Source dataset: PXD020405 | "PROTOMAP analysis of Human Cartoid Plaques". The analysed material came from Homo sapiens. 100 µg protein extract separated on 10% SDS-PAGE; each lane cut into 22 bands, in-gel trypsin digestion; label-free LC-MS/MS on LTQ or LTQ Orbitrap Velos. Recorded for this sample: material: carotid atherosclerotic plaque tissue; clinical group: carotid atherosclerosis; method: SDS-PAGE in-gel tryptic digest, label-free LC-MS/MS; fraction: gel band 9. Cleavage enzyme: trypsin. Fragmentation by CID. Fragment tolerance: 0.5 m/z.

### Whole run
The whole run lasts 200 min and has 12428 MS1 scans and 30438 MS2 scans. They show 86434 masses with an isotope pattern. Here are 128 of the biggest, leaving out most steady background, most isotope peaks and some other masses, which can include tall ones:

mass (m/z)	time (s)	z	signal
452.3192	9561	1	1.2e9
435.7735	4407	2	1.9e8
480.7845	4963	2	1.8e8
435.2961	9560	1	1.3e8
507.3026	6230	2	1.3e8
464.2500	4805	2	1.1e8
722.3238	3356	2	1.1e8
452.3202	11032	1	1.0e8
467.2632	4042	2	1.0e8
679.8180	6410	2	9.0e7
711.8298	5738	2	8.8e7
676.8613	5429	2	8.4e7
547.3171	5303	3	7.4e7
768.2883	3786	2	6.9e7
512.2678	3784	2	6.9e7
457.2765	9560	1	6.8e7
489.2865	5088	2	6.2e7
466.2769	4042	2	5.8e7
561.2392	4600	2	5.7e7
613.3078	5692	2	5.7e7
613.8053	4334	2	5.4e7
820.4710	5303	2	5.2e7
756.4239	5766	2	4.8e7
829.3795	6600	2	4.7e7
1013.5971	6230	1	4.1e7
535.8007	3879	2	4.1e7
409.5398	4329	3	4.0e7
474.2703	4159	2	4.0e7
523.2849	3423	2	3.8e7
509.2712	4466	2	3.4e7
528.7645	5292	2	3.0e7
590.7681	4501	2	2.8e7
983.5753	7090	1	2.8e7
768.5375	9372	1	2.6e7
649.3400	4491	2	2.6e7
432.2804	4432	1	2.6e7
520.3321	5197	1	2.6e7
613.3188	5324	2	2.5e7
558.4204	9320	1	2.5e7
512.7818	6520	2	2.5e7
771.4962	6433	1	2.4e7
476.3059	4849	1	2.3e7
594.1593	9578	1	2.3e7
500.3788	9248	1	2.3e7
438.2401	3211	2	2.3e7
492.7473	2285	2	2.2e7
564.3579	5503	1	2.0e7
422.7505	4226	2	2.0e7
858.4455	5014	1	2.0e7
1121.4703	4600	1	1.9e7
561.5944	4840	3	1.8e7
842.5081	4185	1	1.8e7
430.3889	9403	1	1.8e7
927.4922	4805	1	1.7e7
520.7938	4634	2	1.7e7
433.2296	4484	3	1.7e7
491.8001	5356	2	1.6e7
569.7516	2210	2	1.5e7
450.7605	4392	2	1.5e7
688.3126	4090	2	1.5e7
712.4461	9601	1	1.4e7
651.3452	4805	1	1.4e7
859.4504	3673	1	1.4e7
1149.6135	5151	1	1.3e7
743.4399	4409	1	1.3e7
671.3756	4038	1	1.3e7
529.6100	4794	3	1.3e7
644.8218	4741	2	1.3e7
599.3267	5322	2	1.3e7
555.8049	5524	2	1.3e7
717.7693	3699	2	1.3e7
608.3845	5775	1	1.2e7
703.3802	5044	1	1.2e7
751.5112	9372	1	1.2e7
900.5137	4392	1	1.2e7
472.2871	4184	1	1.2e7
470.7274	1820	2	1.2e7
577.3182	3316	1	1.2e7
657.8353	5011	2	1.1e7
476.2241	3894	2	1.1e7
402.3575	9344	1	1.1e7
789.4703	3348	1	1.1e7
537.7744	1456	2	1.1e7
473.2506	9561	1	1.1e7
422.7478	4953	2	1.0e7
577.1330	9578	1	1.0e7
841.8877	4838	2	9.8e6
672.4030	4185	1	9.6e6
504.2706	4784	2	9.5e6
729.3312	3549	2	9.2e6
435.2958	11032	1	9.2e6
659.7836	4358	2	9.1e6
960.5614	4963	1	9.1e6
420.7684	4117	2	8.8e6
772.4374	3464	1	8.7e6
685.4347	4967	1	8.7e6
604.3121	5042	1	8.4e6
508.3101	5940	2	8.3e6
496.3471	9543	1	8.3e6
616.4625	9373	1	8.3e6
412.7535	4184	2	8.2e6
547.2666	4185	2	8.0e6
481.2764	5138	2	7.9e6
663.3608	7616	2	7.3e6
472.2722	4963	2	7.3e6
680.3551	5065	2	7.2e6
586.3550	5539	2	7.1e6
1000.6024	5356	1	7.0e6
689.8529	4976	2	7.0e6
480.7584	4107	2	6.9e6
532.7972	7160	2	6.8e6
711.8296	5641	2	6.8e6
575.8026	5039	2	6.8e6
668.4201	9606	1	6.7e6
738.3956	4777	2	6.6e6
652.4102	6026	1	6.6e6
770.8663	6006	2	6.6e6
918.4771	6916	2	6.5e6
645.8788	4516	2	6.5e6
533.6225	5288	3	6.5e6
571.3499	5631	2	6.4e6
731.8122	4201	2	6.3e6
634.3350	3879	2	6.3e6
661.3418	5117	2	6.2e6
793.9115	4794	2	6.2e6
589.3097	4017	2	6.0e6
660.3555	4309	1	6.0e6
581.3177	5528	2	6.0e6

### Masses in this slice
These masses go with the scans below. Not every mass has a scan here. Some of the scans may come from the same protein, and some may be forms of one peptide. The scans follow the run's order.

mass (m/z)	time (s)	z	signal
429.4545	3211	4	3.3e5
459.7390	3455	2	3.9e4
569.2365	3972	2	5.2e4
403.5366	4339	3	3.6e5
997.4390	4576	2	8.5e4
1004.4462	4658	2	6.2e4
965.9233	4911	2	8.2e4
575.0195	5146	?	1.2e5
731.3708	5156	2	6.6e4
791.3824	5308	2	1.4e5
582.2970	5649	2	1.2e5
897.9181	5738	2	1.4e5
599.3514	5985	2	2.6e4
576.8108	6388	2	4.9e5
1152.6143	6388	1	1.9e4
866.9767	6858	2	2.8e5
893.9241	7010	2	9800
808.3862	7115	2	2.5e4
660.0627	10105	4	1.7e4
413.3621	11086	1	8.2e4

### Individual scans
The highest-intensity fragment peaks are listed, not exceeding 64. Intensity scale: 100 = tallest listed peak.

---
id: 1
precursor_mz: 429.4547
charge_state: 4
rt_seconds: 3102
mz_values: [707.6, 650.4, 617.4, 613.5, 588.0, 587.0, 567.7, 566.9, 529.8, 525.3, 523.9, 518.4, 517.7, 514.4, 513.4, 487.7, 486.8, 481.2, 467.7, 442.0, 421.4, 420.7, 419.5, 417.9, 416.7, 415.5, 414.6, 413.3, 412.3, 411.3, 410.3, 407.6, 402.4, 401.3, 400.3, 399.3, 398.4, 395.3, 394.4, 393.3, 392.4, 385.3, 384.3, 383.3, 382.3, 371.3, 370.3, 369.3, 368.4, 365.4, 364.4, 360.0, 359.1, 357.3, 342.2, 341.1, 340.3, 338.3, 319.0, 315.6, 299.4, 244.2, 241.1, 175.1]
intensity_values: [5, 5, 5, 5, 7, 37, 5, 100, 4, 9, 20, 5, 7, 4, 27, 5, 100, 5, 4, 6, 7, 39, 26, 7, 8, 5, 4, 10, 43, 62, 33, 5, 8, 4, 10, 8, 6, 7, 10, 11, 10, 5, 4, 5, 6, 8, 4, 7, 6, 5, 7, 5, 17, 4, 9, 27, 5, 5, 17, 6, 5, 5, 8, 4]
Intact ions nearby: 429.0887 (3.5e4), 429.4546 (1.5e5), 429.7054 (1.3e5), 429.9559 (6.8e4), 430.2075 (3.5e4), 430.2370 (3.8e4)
Ions assigned: nothing assigned
Proposed sequence: no confident match

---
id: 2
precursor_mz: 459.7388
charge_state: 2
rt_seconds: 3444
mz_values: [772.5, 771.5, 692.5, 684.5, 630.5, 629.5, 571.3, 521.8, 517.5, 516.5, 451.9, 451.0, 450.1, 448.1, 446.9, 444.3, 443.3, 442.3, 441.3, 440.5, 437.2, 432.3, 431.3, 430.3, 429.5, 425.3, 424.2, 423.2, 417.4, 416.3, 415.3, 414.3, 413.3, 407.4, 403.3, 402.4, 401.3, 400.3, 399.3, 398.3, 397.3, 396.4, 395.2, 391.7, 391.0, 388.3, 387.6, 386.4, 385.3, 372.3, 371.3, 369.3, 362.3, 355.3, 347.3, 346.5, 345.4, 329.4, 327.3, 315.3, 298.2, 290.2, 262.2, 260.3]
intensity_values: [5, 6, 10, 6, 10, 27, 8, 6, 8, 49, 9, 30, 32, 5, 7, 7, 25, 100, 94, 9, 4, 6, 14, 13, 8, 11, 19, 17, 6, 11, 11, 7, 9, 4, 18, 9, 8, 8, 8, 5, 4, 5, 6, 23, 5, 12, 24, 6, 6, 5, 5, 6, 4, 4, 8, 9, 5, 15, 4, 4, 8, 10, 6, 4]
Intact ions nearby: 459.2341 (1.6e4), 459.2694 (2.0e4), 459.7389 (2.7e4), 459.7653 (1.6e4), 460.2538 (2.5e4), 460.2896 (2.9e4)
Ions assigned: nothing assigned
Proposed sequence: unknown

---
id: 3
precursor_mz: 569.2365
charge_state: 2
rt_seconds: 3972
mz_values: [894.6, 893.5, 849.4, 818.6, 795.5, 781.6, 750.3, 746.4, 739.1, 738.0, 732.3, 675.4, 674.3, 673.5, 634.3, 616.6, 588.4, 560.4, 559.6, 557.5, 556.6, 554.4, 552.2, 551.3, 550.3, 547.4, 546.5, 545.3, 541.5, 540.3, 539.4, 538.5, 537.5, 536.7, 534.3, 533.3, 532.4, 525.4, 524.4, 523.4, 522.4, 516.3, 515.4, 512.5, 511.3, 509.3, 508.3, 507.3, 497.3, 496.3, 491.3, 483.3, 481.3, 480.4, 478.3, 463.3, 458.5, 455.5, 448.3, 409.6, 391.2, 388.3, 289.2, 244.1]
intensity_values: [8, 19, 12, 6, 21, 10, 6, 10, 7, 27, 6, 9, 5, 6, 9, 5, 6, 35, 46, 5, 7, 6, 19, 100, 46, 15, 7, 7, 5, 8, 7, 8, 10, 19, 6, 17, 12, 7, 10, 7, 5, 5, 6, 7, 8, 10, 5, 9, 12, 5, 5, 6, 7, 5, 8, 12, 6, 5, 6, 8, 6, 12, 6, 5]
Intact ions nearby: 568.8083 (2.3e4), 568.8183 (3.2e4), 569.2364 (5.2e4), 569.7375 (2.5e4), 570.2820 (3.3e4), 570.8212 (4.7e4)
Ions assigned:
ion	m/z
y3 +NC(pam)R	463.3
b2 +GW	244.1
b5 +RC(cam)D	675.4
Proposed sequence: GWRC(cam)DNC(pam)R, 0.40
From: Fibronectin (FN1, P02751), if the peptide is right

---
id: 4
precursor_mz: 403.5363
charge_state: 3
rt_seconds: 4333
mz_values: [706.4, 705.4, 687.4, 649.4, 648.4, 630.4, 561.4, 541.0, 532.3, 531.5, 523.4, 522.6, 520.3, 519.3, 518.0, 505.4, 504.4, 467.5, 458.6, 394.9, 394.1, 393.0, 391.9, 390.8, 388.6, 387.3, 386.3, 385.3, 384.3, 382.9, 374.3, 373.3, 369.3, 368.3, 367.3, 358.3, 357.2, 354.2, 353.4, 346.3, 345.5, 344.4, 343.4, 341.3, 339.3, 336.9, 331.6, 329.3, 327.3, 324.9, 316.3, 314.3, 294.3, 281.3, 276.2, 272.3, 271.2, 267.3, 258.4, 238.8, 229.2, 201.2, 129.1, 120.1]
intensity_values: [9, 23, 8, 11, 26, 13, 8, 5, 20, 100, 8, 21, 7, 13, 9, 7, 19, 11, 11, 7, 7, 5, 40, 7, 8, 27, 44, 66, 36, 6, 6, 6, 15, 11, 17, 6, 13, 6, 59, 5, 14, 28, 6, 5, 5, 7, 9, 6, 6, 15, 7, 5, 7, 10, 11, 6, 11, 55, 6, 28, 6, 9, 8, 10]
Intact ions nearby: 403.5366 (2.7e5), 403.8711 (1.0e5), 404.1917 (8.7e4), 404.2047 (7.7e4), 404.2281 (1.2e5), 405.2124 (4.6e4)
Ions assigned:
ion	m/z
y2 +FK	294.3
y5 2+ +MDL	327.3
y6 2+ +N	384.3
b6	687.4
b6 2+	344.4
b8 2+ +DL	458.6
b9 2+ +F	531.5
y1-H2O	129.1
y2-H2O	276.2
immonium F	120.1
Proposed sequence: LAQENMDLFK, 0.65
From: Catenin alpha-1 (CTNNA1, P35221), if the peptide is right

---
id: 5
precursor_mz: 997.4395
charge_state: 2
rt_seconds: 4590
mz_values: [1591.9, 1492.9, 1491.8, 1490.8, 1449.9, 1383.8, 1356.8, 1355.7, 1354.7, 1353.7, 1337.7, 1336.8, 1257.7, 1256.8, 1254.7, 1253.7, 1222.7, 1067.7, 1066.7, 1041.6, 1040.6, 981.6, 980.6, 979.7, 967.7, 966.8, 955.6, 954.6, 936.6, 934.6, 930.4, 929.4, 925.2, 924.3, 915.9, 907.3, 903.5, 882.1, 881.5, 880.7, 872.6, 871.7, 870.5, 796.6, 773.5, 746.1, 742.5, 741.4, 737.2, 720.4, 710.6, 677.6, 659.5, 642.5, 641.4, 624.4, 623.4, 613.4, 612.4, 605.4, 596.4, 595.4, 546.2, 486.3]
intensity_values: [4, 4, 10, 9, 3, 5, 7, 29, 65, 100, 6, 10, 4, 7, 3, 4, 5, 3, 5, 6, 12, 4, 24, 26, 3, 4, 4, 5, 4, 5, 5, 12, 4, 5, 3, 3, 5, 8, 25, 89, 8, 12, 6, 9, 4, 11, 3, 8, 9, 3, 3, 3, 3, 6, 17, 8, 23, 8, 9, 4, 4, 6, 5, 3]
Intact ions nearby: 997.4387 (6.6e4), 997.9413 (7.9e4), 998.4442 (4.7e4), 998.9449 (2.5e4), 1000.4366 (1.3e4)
Ions assigned:
ion	m/z
y4	612.4
y5 +E	741.4
y6 +E	870.5
y8 +GL	1040.6
y10 +SE	1256.8
y11 +P	1353.7
y12 +H	1490.8
y12 2+	746.1
y13 +T	1591.9
y13 2+	796.6
y15 2+ +PA	880.7
b6	641.4
b9 +PSE	954.6
b12 +GLE	1253.7
y4-NH3	595.4
y12-H2O 2+	737.2
y15-H2O 2+	871.7
b5-H2O	486.3
b6-H2O	623.4
b7-H2O	720.4
b9-H2O	936.6
a7	710.6
b6 M+1	642.5
y5 M+1	742.5
b9 M+1	955.6
y8 M+1	1041.6
b12 M+1	1254.7
y10 M+1	1257.7
y11 M+1	1354.7
y12 M+1	1491.8
Proposed sequence: FSPATHPSEGLEENYC(cam)R, 0.99
From: Plasminogen (PLG, P00747)

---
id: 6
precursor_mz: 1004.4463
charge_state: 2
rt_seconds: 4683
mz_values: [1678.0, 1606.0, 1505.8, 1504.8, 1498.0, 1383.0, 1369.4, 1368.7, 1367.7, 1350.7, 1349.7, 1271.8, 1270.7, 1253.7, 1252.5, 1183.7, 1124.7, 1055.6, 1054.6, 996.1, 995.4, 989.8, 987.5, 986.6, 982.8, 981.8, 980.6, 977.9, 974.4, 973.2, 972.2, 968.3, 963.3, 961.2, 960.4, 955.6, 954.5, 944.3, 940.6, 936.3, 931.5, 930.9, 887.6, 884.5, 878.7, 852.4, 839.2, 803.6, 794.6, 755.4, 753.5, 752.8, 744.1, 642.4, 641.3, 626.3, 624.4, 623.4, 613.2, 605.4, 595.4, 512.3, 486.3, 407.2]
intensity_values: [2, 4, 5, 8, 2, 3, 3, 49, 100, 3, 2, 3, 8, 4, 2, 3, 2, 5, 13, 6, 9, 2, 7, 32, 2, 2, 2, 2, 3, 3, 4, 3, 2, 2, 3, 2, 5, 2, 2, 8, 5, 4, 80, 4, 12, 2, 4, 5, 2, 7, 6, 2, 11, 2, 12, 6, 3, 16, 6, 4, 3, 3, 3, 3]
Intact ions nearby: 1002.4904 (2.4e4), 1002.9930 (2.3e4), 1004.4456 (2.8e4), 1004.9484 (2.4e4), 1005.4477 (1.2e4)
Compared with scan 5, the neutral mass is about 14.01 Da heavier. Shared peaks include that scan's b6, b9 and b12. Moved by the same mass: that scan's y4 to 626.3, y5 to 755.4, y6 to 884.5, y8 to 1054.6, y10 to 1270.7.
Ions assigned:
ion	m/z
y3 +YC(cam)R(me)	512.3
y4 +N	626.3
y5 +E	755.4
y6 +E	884.5
y8 +GL	1054.6
y9 +E	1183.7
y10 +S	1270.7
y11 +P	1367.7
y12 +H	1504.8
y13 2+ +T	803.6
y15 2+ +PA	887.6
b6	641.3
b9 +PSE	954.5
b11 +GL	1124.7
b12 +E	1253.7
y7-NH3	980.6
y10-H2O	1252.5
y11-H2O	1349.7
y11-NH3	1350.7
y12-H2O 2+	744.1
y15-H2O 2+	878.7
b5-H2O	486.3
b6-H2O	623.4
parent-H2O 2+	995.4
b6 M+1	642.4
b9 M+1	955.6
y8 M+1	1055.6
y10 M+1	1271.8
y11 M+1	1368.7
y12 M+1	1505.8
Proposed sequence: FSPATHPSEGLEENYC(cam)R(me), 0.75 / FSPATHPSEGLEE(me)NYC(cam)R, 0.10
From: Plasminogen (PLG, P00747)

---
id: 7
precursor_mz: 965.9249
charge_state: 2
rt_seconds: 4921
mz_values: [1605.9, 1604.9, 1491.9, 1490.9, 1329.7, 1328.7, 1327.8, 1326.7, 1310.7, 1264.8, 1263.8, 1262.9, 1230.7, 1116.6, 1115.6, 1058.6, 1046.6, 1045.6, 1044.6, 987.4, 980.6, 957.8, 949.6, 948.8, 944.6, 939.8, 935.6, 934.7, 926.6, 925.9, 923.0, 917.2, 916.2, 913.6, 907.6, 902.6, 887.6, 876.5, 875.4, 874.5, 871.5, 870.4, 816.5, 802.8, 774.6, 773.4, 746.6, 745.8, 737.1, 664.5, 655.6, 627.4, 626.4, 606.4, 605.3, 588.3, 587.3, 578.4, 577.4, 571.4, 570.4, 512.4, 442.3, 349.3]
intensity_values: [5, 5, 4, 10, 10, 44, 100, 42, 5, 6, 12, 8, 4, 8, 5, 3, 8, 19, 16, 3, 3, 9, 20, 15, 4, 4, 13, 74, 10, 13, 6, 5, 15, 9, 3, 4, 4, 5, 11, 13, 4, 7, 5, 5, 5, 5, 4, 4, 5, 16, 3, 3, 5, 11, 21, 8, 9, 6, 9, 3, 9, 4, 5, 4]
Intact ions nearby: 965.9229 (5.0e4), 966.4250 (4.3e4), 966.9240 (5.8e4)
Ions assigned:
ion	m/z
y2 +C(cam)R(me)	349.3
y3 +Y	512.4
y4 +N	626.4
y5 +M(ox)	773.4
y6 +T	874.5
y7 +L	987.4
y8 +G	1044.6
y9 +A	1115.6
y11 +PN	1326.7
b4	442.3
b5 +Y	605.3
b7 +PN	816.5
b8 +A	887.6
b9 +G	944.6
b5-H2O	587.3
b8-NH3	870.4
b9-H2O	926.6
a5	577.4
b5 M+1	606.4
b8-NH3 M+1	871.5
Proposed sequence: TPENYPNAGLTM(ox)NYC(cam)R(me), 0.90
From: Plasminogen (PLG, P00747)

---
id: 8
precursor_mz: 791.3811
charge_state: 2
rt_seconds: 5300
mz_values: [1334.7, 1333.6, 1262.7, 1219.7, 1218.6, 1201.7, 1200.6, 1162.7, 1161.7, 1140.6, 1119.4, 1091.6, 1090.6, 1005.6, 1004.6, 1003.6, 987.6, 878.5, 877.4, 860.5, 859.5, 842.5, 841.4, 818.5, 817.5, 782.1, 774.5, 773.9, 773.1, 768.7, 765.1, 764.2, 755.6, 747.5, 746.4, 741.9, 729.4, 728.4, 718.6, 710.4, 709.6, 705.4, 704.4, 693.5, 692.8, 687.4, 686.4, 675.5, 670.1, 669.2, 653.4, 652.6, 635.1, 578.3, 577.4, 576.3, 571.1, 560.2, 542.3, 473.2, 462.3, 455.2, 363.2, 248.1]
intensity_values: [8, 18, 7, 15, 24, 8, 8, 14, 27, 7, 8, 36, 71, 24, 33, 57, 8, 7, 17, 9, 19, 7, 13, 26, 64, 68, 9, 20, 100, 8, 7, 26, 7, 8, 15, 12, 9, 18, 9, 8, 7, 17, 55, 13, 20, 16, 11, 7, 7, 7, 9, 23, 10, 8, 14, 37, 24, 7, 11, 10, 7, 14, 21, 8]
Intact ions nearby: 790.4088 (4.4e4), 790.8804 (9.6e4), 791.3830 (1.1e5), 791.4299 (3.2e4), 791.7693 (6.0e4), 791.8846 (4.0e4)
Ions assigned:
ion	m/z
y2 +TK	248.1
y3 +D	363.2
y4 +V	462.3
y5 +N	576.3
y6 +Q	704.4
y7 +I	817.5
y8 +W	1003.6
y9 +S	1090.6
y10 +A	1161.7
y11 +T	1262.7
y12 2+ +S	675.5
b7	578.3
b9 +WI	877.4
b11 +QN	1119.4
b12 +V	1218.6
b13 +D	1333.6
y6-H2O	686.4
y6-NH3	687.4
b6-H2O	473.2
b7-H2O	560.2
b8-H2O	746.4
b9-H2O	859.5
b12-H2O	1200.6
parent-H2O 2+	782.1
y5 M+1	577.4
y6 M+1	705.4
y7 M+1	818.5
b9-H2O M+1	860.5
b9 M+1	878.5
y8 M+1	1004.6
y9 M+1	1091.6
y10 M+1	1162.7
b12 M+1	1219.7
b13 M+1	1334.7
Proposed sequence: SGSSTASWIQNVDTK as its M+1 isotope, 0.90
From: Apolipoprotein B-100 (APOB, P04114)

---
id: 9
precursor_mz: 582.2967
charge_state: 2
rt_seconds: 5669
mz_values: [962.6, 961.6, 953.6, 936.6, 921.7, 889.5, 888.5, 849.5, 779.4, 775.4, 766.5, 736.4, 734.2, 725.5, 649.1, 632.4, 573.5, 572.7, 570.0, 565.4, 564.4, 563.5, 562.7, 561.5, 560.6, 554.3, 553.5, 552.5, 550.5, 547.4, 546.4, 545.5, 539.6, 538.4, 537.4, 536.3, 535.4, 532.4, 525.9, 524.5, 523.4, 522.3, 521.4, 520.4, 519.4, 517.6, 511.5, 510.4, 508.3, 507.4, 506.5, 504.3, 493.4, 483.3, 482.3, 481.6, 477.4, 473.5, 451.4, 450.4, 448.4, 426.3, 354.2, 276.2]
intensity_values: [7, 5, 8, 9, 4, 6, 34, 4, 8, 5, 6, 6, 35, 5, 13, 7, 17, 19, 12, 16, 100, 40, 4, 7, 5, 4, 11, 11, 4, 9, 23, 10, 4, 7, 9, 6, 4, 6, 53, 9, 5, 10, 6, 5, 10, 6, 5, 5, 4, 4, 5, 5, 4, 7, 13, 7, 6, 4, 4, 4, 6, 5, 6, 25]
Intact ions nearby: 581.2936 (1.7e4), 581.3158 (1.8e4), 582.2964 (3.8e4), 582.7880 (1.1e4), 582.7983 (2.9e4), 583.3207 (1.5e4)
Ions assigned:
ion	m/z
y2 +TR	276.2
y4 +GD	448.4
y5 +A	519.4
y6 +L	632.4
y7 +F	779.4
y8 +C(pam)	953.6
y9 2+ +P	525.9
b4	532.4
b8	888.5
y8-NH3	936.6
a4	504.3
b8 M+1	889.5
Proposed sequence: IPC(pam)FLAGDTR, 0.90
From: Myeloperoxidase (MPO, P05164) (or a close relative)

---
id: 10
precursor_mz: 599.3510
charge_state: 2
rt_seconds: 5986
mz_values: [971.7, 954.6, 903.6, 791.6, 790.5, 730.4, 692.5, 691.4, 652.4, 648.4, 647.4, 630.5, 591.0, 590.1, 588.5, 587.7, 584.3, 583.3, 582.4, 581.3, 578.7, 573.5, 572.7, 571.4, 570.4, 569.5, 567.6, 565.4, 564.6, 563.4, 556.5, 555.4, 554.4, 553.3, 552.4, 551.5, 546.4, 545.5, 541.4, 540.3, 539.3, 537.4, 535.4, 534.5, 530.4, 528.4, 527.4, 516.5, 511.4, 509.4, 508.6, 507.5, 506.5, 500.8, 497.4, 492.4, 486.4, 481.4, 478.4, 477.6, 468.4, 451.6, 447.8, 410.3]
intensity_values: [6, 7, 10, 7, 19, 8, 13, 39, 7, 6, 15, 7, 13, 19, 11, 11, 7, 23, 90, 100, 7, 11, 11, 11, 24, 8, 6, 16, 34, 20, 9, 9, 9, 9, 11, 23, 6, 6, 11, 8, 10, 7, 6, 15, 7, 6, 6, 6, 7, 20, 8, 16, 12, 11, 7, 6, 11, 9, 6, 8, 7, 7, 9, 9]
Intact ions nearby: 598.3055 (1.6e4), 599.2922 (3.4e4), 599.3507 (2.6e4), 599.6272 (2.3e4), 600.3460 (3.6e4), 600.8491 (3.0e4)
Ions assigned: nothing assigned
Proposed sequence: no confident match

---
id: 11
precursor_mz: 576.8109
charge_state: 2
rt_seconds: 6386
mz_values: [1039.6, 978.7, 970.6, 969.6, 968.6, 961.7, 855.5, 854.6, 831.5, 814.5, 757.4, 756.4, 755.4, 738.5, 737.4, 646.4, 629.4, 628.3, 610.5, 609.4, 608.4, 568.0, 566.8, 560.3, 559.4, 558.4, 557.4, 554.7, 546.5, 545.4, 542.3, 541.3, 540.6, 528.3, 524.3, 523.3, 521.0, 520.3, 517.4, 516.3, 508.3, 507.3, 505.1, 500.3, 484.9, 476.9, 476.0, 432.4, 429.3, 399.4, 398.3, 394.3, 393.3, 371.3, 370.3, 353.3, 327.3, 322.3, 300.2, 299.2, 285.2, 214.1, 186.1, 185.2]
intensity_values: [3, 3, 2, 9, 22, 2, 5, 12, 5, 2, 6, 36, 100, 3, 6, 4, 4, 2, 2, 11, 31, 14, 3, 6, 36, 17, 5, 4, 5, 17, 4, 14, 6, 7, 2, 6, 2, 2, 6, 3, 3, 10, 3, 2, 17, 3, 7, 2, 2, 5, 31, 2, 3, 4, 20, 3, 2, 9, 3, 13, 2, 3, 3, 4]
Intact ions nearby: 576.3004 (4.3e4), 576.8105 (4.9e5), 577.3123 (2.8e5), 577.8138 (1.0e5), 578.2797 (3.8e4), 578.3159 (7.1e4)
Ions assigned:
ion	m/z
y2 +FR	322.3
y3 +A	393.3
y4 +N	507.3
y5 +T	608.4
y6 +F	755.4
y7 +V	854.6
y8 +N	968.6
y8 2+	484.9
y9 +A	1039.6
y9 2+	520.3
b2 +IA	185.2
b3 +N	299.2
b4 +V	398.3
b5 +F	545.4
b6 +T	646.4
b8 +NA	831.5
b9 +F	978.7
y6-H2O	737.4
b5-NH3	528.3
b6-NH3	629.4
b8-NH3	814.5
a4	370.3
parent-H2O 2+	568.0
b4 M+1	399.4
y4 M+1	508.3
b5 M+1	546.5
y5 M+1	609.4
y6-H2O M+1	738.5
y6 M+1	756.4
y7 M+1	855.5
y8 M+1	969.6
Proposed sequence: IANVFTNAFR, 0.99
From: Myeloperoxidase (MPO, P05164)

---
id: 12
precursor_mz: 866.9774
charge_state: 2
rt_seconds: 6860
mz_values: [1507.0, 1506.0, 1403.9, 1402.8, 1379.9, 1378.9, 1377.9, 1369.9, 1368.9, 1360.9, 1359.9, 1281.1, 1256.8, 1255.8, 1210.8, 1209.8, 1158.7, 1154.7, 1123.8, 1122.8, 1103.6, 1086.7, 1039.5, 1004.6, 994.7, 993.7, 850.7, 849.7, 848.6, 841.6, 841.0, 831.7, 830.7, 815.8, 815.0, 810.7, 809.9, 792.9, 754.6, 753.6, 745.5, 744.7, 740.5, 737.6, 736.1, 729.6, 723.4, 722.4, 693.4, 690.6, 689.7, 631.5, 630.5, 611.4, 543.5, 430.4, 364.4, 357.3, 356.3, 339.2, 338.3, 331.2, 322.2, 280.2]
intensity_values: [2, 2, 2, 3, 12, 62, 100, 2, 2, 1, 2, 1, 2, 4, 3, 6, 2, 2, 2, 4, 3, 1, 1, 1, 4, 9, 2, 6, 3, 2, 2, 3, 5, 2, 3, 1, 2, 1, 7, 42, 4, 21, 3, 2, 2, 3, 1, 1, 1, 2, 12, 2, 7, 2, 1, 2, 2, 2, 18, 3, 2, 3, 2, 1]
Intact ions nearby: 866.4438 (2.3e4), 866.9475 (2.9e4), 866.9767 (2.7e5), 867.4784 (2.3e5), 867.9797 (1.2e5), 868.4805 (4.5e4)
Ions assigned:
ion	m/z
y3 +AIK	331.2
y4 +V	430.4
y5 +L	543.5
y6 +S	630.5
y7 +V	729.6
y8 +T	830.7
y9 +Y	993.7
y10 +E	1122.8
y11 +S	1209.8
y13 +PA	1377.9
y13 2+	689.7
y14 +Q	1506.0
y14 2+	753.6
b3 +NLQ	356.3
b6 +PAS	611.4
b7 +E	740.5
b10 +YTV	1103.6
b13 +SLV	1402.8
y13-H2O	1359.9
y14-H2O 2+	744.7
b3-H2O	338.3
b3-NH3	339.2
b7-NH3	723.4
b10-NH3	1086.7
b3 M+1	357.3
y6 M+1	631.5
y8 M+1	831.7
y9 M+1	994.7
y10 M+1	1123.8
y11 M+1	1210.8
y13 M+1	1378.9
b13 M+1	1403.9
y14 M+1	1507.0
Proposed sequence: NLQPASEYTVSLVAIK, 0.99
From: Fibronectin (FN1, P02751)

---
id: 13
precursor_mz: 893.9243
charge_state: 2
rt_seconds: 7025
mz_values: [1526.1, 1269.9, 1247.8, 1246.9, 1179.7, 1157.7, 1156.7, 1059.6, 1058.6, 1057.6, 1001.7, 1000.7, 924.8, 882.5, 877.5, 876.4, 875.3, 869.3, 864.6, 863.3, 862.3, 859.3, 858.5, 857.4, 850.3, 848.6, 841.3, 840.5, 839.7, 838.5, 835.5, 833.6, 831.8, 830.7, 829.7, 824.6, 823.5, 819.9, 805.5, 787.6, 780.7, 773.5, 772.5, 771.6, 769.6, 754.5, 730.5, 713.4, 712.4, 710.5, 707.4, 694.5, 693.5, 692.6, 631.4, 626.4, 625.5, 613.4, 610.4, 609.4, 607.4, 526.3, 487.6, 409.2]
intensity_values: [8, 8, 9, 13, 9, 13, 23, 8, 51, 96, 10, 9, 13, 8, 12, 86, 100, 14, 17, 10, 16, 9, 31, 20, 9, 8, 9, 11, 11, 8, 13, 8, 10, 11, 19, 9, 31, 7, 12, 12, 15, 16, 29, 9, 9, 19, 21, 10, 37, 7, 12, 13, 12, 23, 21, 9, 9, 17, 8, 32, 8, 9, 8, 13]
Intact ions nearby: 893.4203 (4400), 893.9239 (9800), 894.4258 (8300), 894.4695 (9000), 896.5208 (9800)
Ions assigned:
ion	m/z
y3 +M(ox)KD	409.2
y5 +SL	609.4
y6 +Y	772.5
y8 +ID	1000.7
y9 +G	1057.6
y10 +V	1156.7
y11 +L	1269.9
b6	631.4
b7 +V	730.5
b8 +G	787.6
y6-H2O	754.5
b6-H2O	613.4
b7-H2O	712.4
b8-H2O	769.6
b9-H2O	882.5
y5 M+1	610.4
b7-H2O M+1	713.4
y6 M+1	773.5
y9 M+1	1058.6
y10 M+1	1157.7
Proposed sequence: SSVDELVGIDYSLM(ox)KD, 0.99
From: Phospholipid transfer protein (PLTP, P55058)

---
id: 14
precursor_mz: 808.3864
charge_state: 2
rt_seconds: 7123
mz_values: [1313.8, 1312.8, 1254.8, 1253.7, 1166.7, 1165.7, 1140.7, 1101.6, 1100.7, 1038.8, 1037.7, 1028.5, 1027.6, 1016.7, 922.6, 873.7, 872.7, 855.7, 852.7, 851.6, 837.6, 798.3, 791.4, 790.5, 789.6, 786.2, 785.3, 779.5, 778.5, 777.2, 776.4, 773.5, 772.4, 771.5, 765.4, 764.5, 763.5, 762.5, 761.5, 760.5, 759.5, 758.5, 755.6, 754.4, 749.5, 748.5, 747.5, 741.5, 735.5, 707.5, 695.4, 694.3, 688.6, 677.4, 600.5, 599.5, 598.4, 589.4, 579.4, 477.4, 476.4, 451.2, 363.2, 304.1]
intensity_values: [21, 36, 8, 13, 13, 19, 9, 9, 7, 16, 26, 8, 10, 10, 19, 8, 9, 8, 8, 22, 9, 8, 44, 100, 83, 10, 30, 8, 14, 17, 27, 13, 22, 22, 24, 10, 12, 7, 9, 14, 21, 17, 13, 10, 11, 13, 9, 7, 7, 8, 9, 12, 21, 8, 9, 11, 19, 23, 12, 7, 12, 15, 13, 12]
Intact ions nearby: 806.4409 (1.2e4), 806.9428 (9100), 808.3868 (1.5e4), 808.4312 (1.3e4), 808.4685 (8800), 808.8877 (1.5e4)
Ions assigned:
ion	m/z
y3 +SEK	363.2
y4 +L	476.4
y5 +L	589.4
y6 +V	688.6
y7 +Y	851.6
y8 +A	922.6
y9 +D	1037.7
y10 +Q	1165.7
y11 +F	1312.8
b2 +C(cam)E(me)	304.1
b3 +F	451.2
b4 +Q	579.4
b5 +D	694.3
b6 +A	765.4
b8 +YV	1027.6
b9 +L	1140.7
b10 +L	1253.7
b5-NH3	677.4
b6-H2O	747.5
y7 M+1	852.7
b8 M+1	1028.5
y9 M+1	1038.8
y10 M+1	1166.7
b10 M+1	1254.8
y11 M+1	1313.8
Proposed sequence: C(cam)E(me)FQDAYVLLSEK, 0.90
From: 60 kDa heat shock protein, mitochondrial (HSPD1, P10809)

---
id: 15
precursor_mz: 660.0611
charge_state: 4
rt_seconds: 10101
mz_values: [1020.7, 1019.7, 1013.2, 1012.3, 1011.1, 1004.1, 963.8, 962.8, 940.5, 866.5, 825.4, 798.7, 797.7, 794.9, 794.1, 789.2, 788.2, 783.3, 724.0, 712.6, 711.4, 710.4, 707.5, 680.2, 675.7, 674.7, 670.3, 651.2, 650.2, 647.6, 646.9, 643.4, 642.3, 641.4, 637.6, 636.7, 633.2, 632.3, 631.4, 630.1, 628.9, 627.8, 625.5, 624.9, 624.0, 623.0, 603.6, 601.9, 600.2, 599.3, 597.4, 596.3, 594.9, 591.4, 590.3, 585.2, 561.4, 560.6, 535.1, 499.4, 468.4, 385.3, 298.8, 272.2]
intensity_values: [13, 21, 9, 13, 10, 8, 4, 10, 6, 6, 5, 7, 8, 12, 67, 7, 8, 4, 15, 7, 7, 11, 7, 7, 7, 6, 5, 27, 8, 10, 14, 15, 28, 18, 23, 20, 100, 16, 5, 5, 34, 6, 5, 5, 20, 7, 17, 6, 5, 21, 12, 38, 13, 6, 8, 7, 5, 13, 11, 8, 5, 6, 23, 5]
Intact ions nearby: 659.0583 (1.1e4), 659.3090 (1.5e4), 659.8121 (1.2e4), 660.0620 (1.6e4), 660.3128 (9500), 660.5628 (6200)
Ions assigned:
ion	m/z
b3 +VDG	272.2
b6 +IPN	596.3
y12-H2O 2+	628.9
b6 M+1	597.4
Proposed sequence: VDGIPNDSSDSEM(ox)EDKTTANLAALK, 0.45
From: 3'-5' RNA helicase YTHDC2 (YTHDC2, Q9H6S0), if the peptide is right

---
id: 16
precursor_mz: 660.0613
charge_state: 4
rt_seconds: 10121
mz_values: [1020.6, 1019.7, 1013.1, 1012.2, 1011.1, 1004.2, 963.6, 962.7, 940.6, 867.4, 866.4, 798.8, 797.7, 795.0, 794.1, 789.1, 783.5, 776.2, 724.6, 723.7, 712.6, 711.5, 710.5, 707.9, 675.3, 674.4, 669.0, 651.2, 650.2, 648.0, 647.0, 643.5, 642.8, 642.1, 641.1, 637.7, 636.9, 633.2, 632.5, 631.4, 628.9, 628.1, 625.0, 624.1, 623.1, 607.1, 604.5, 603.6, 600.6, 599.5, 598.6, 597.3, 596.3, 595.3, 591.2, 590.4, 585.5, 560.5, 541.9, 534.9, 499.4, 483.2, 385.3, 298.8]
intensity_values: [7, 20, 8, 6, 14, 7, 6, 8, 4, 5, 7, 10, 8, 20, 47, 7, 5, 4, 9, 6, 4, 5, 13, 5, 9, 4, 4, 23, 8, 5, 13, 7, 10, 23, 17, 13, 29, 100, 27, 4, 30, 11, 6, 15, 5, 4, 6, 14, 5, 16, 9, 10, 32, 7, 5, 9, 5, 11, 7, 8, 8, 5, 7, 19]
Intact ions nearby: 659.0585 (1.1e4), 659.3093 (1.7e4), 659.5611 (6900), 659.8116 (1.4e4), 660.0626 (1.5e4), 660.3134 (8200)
Ions assigned:
ion	m/z
y14 2+	776.2
b6	596.3
b6 2+	298.8
b6 M+1	597.3
Proposed sequence: VDGIPNDSSDSEM(ox)EDKTTANLAALK, 0.45
From: 3'-5' RNA helicase YTHDC2 (YTHDC2, Q9H6S0), if the peptide is right

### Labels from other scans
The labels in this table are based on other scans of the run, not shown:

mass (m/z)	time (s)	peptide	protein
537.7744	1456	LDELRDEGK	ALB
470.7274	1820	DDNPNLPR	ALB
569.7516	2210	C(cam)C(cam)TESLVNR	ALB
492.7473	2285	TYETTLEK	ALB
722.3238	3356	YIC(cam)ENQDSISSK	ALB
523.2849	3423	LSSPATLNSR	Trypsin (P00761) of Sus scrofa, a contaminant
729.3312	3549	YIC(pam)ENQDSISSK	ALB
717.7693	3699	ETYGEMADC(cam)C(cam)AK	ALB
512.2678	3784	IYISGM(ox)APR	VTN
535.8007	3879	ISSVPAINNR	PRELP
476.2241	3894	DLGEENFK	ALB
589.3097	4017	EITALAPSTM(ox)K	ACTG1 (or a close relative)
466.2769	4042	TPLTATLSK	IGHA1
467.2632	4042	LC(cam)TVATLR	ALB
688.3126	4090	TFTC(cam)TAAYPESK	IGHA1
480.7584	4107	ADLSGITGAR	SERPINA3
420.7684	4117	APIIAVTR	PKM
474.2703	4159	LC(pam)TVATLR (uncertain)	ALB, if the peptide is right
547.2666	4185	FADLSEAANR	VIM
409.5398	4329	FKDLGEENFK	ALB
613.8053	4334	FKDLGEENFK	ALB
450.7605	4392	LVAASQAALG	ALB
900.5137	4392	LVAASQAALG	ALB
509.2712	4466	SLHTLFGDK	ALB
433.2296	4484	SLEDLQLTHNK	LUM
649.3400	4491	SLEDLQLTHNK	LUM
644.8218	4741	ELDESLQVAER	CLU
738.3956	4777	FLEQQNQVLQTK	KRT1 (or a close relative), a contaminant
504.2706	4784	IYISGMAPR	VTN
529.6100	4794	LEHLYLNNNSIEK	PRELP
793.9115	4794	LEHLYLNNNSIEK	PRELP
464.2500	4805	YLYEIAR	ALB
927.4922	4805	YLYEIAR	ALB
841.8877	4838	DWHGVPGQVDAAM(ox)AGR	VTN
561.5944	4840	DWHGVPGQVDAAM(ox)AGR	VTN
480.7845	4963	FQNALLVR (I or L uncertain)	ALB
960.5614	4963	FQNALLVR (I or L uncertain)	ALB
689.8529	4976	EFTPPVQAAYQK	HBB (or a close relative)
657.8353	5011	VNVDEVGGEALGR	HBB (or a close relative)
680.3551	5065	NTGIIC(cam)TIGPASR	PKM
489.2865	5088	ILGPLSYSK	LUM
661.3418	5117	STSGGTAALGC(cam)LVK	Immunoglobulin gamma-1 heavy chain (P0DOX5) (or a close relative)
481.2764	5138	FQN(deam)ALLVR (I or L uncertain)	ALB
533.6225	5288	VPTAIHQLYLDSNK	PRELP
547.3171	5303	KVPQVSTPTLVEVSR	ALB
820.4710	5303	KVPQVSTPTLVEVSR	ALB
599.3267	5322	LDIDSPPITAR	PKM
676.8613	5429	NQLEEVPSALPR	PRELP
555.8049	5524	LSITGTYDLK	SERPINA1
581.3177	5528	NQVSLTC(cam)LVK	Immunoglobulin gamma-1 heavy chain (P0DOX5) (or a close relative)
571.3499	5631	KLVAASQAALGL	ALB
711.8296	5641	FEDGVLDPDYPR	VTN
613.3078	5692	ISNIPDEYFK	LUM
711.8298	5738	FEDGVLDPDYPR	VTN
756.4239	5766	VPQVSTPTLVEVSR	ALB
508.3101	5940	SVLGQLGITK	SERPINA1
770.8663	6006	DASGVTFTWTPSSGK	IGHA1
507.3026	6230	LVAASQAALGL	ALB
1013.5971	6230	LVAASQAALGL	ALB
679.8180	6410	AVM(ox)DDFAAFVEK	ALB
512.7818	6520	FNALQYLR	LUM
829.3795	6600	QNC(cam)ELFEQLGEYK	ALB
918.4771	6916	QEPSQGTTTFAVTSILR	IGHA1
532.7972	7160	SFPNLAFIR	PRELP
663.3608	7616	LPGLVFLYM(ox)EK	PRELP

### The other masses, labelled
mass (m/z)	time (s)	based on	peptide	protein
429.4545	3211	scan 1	unknown	-
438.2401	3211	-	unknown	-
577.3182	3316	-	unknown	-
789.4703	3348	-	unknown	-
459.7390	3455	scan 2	unknown	-
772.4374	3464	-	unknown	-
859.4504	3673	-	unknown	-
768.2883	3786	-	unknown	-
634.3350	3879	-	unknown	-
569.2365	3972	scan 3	GWRC(cam)DNC(pam)R (only a guess)	FN1, if the peptide is right
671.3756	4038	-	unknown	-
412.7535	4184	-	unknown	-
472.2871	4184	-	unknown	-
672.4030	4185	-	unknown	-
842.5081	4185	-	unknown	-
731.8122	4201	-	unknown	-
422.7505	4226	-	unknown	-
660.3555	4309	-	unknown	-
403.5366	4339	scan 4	LAQENMDLFK (uncertain)	CTNNA1, if the peptide is right
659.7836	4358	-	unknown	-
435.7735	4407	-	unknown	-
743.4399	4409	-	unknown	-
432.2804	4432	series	likely an ethoxylated polymer, in a series with steps of C2H4O	-
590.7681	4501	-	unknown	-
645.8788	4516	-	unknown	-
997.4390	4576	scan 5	FSPATHPSEGLEENYC(cam)R	PLG
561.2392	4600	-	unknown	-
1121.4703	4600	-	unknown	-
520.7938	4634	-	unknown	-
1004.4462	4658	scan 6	FSPATHPSEGLEENYC(cam)R(me) (site uncertain)	PLG
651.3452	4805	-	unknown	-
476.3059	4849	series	likely an ethoxylated polymer, in a series with steps of C2H4O	-
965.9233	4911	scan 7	TPENYPNAGLTM(ox)NYC(cam)R(me)	PLG
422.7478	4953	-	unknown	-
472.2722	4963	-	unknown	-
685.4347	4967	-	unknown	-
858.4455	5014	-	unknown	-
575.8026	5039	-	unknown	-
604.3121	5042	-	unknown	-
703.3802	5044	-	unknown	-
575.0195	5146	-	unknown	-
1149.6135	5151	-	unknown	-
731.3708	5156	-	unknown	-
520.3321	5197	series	likely an ethoxylated polymer, in a series with steps of C2H4O	-
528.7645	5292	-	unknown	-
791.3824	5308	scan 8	SGSSTASWIQNVDTK as its M+1 isotope	APOB
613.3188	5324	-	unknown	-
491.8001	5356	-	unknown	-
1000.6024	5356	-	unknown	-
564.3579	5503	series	likely an ethoxylated polymer, in a series with steps of C2H4O	-
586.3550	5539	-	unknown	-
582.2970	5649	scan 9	IPC(pam)FLAGDTR	MPO (or a close relative)
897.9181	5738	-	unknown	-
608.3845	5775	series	likely an ethoxylated polymer, in a series with steps of C2H4O	-
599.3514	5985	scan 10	unknown	-
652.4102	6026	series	likely an ethoxylated polymer, in a series with steps of C2H4O	-
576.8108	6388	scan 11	IANVFTNAFR	MPO
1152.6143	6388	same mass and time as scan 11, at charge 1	IANVFTNAFR	MPO
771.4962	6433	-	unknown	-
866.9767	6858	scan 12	NLQPASEYTVSLVAIK	FN1
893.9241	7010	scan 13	SSVDELVGIDYSLM(ox)KD	PLTP
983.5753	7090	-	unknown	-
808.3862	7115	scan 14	C(cam)E(me)FQDAYVLLSEK	HSPD1
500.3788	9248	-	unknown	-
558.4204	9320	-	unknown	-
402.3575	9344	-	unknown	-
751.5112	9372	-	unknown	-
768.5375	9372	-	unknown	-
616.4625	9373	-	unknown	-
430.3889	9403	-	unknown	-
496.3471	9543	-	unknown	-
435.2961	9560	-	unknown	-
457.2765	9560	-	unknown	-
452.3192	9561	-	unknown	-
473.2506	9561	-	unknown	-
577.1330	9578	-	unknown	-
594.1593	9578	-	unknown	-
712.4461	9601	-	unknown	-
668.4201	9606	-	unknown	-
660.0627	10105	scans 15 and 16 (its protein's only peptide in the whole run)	VDGIPNDSSDSEM(ox)EDKTTANLAALK (only a guess)	YTHDC2, if the peptide is right (rests on one peptide)
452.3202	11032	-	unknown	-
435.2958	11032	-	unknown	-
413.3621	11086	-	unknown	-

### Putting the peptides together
- Scans 5, 6 and 7: 2 peptides of Plasminogen (PLG, P00747). These scans cover residues 137-153 and 412-427 of its 810 residues.
- Scans 9 and 11: 2 peptides of Myeloperoxidase (MPO, P05164). These scans cover residues 396-405 and 490-499 of its 745 residues. 1 of the peptides could also come from a close relative.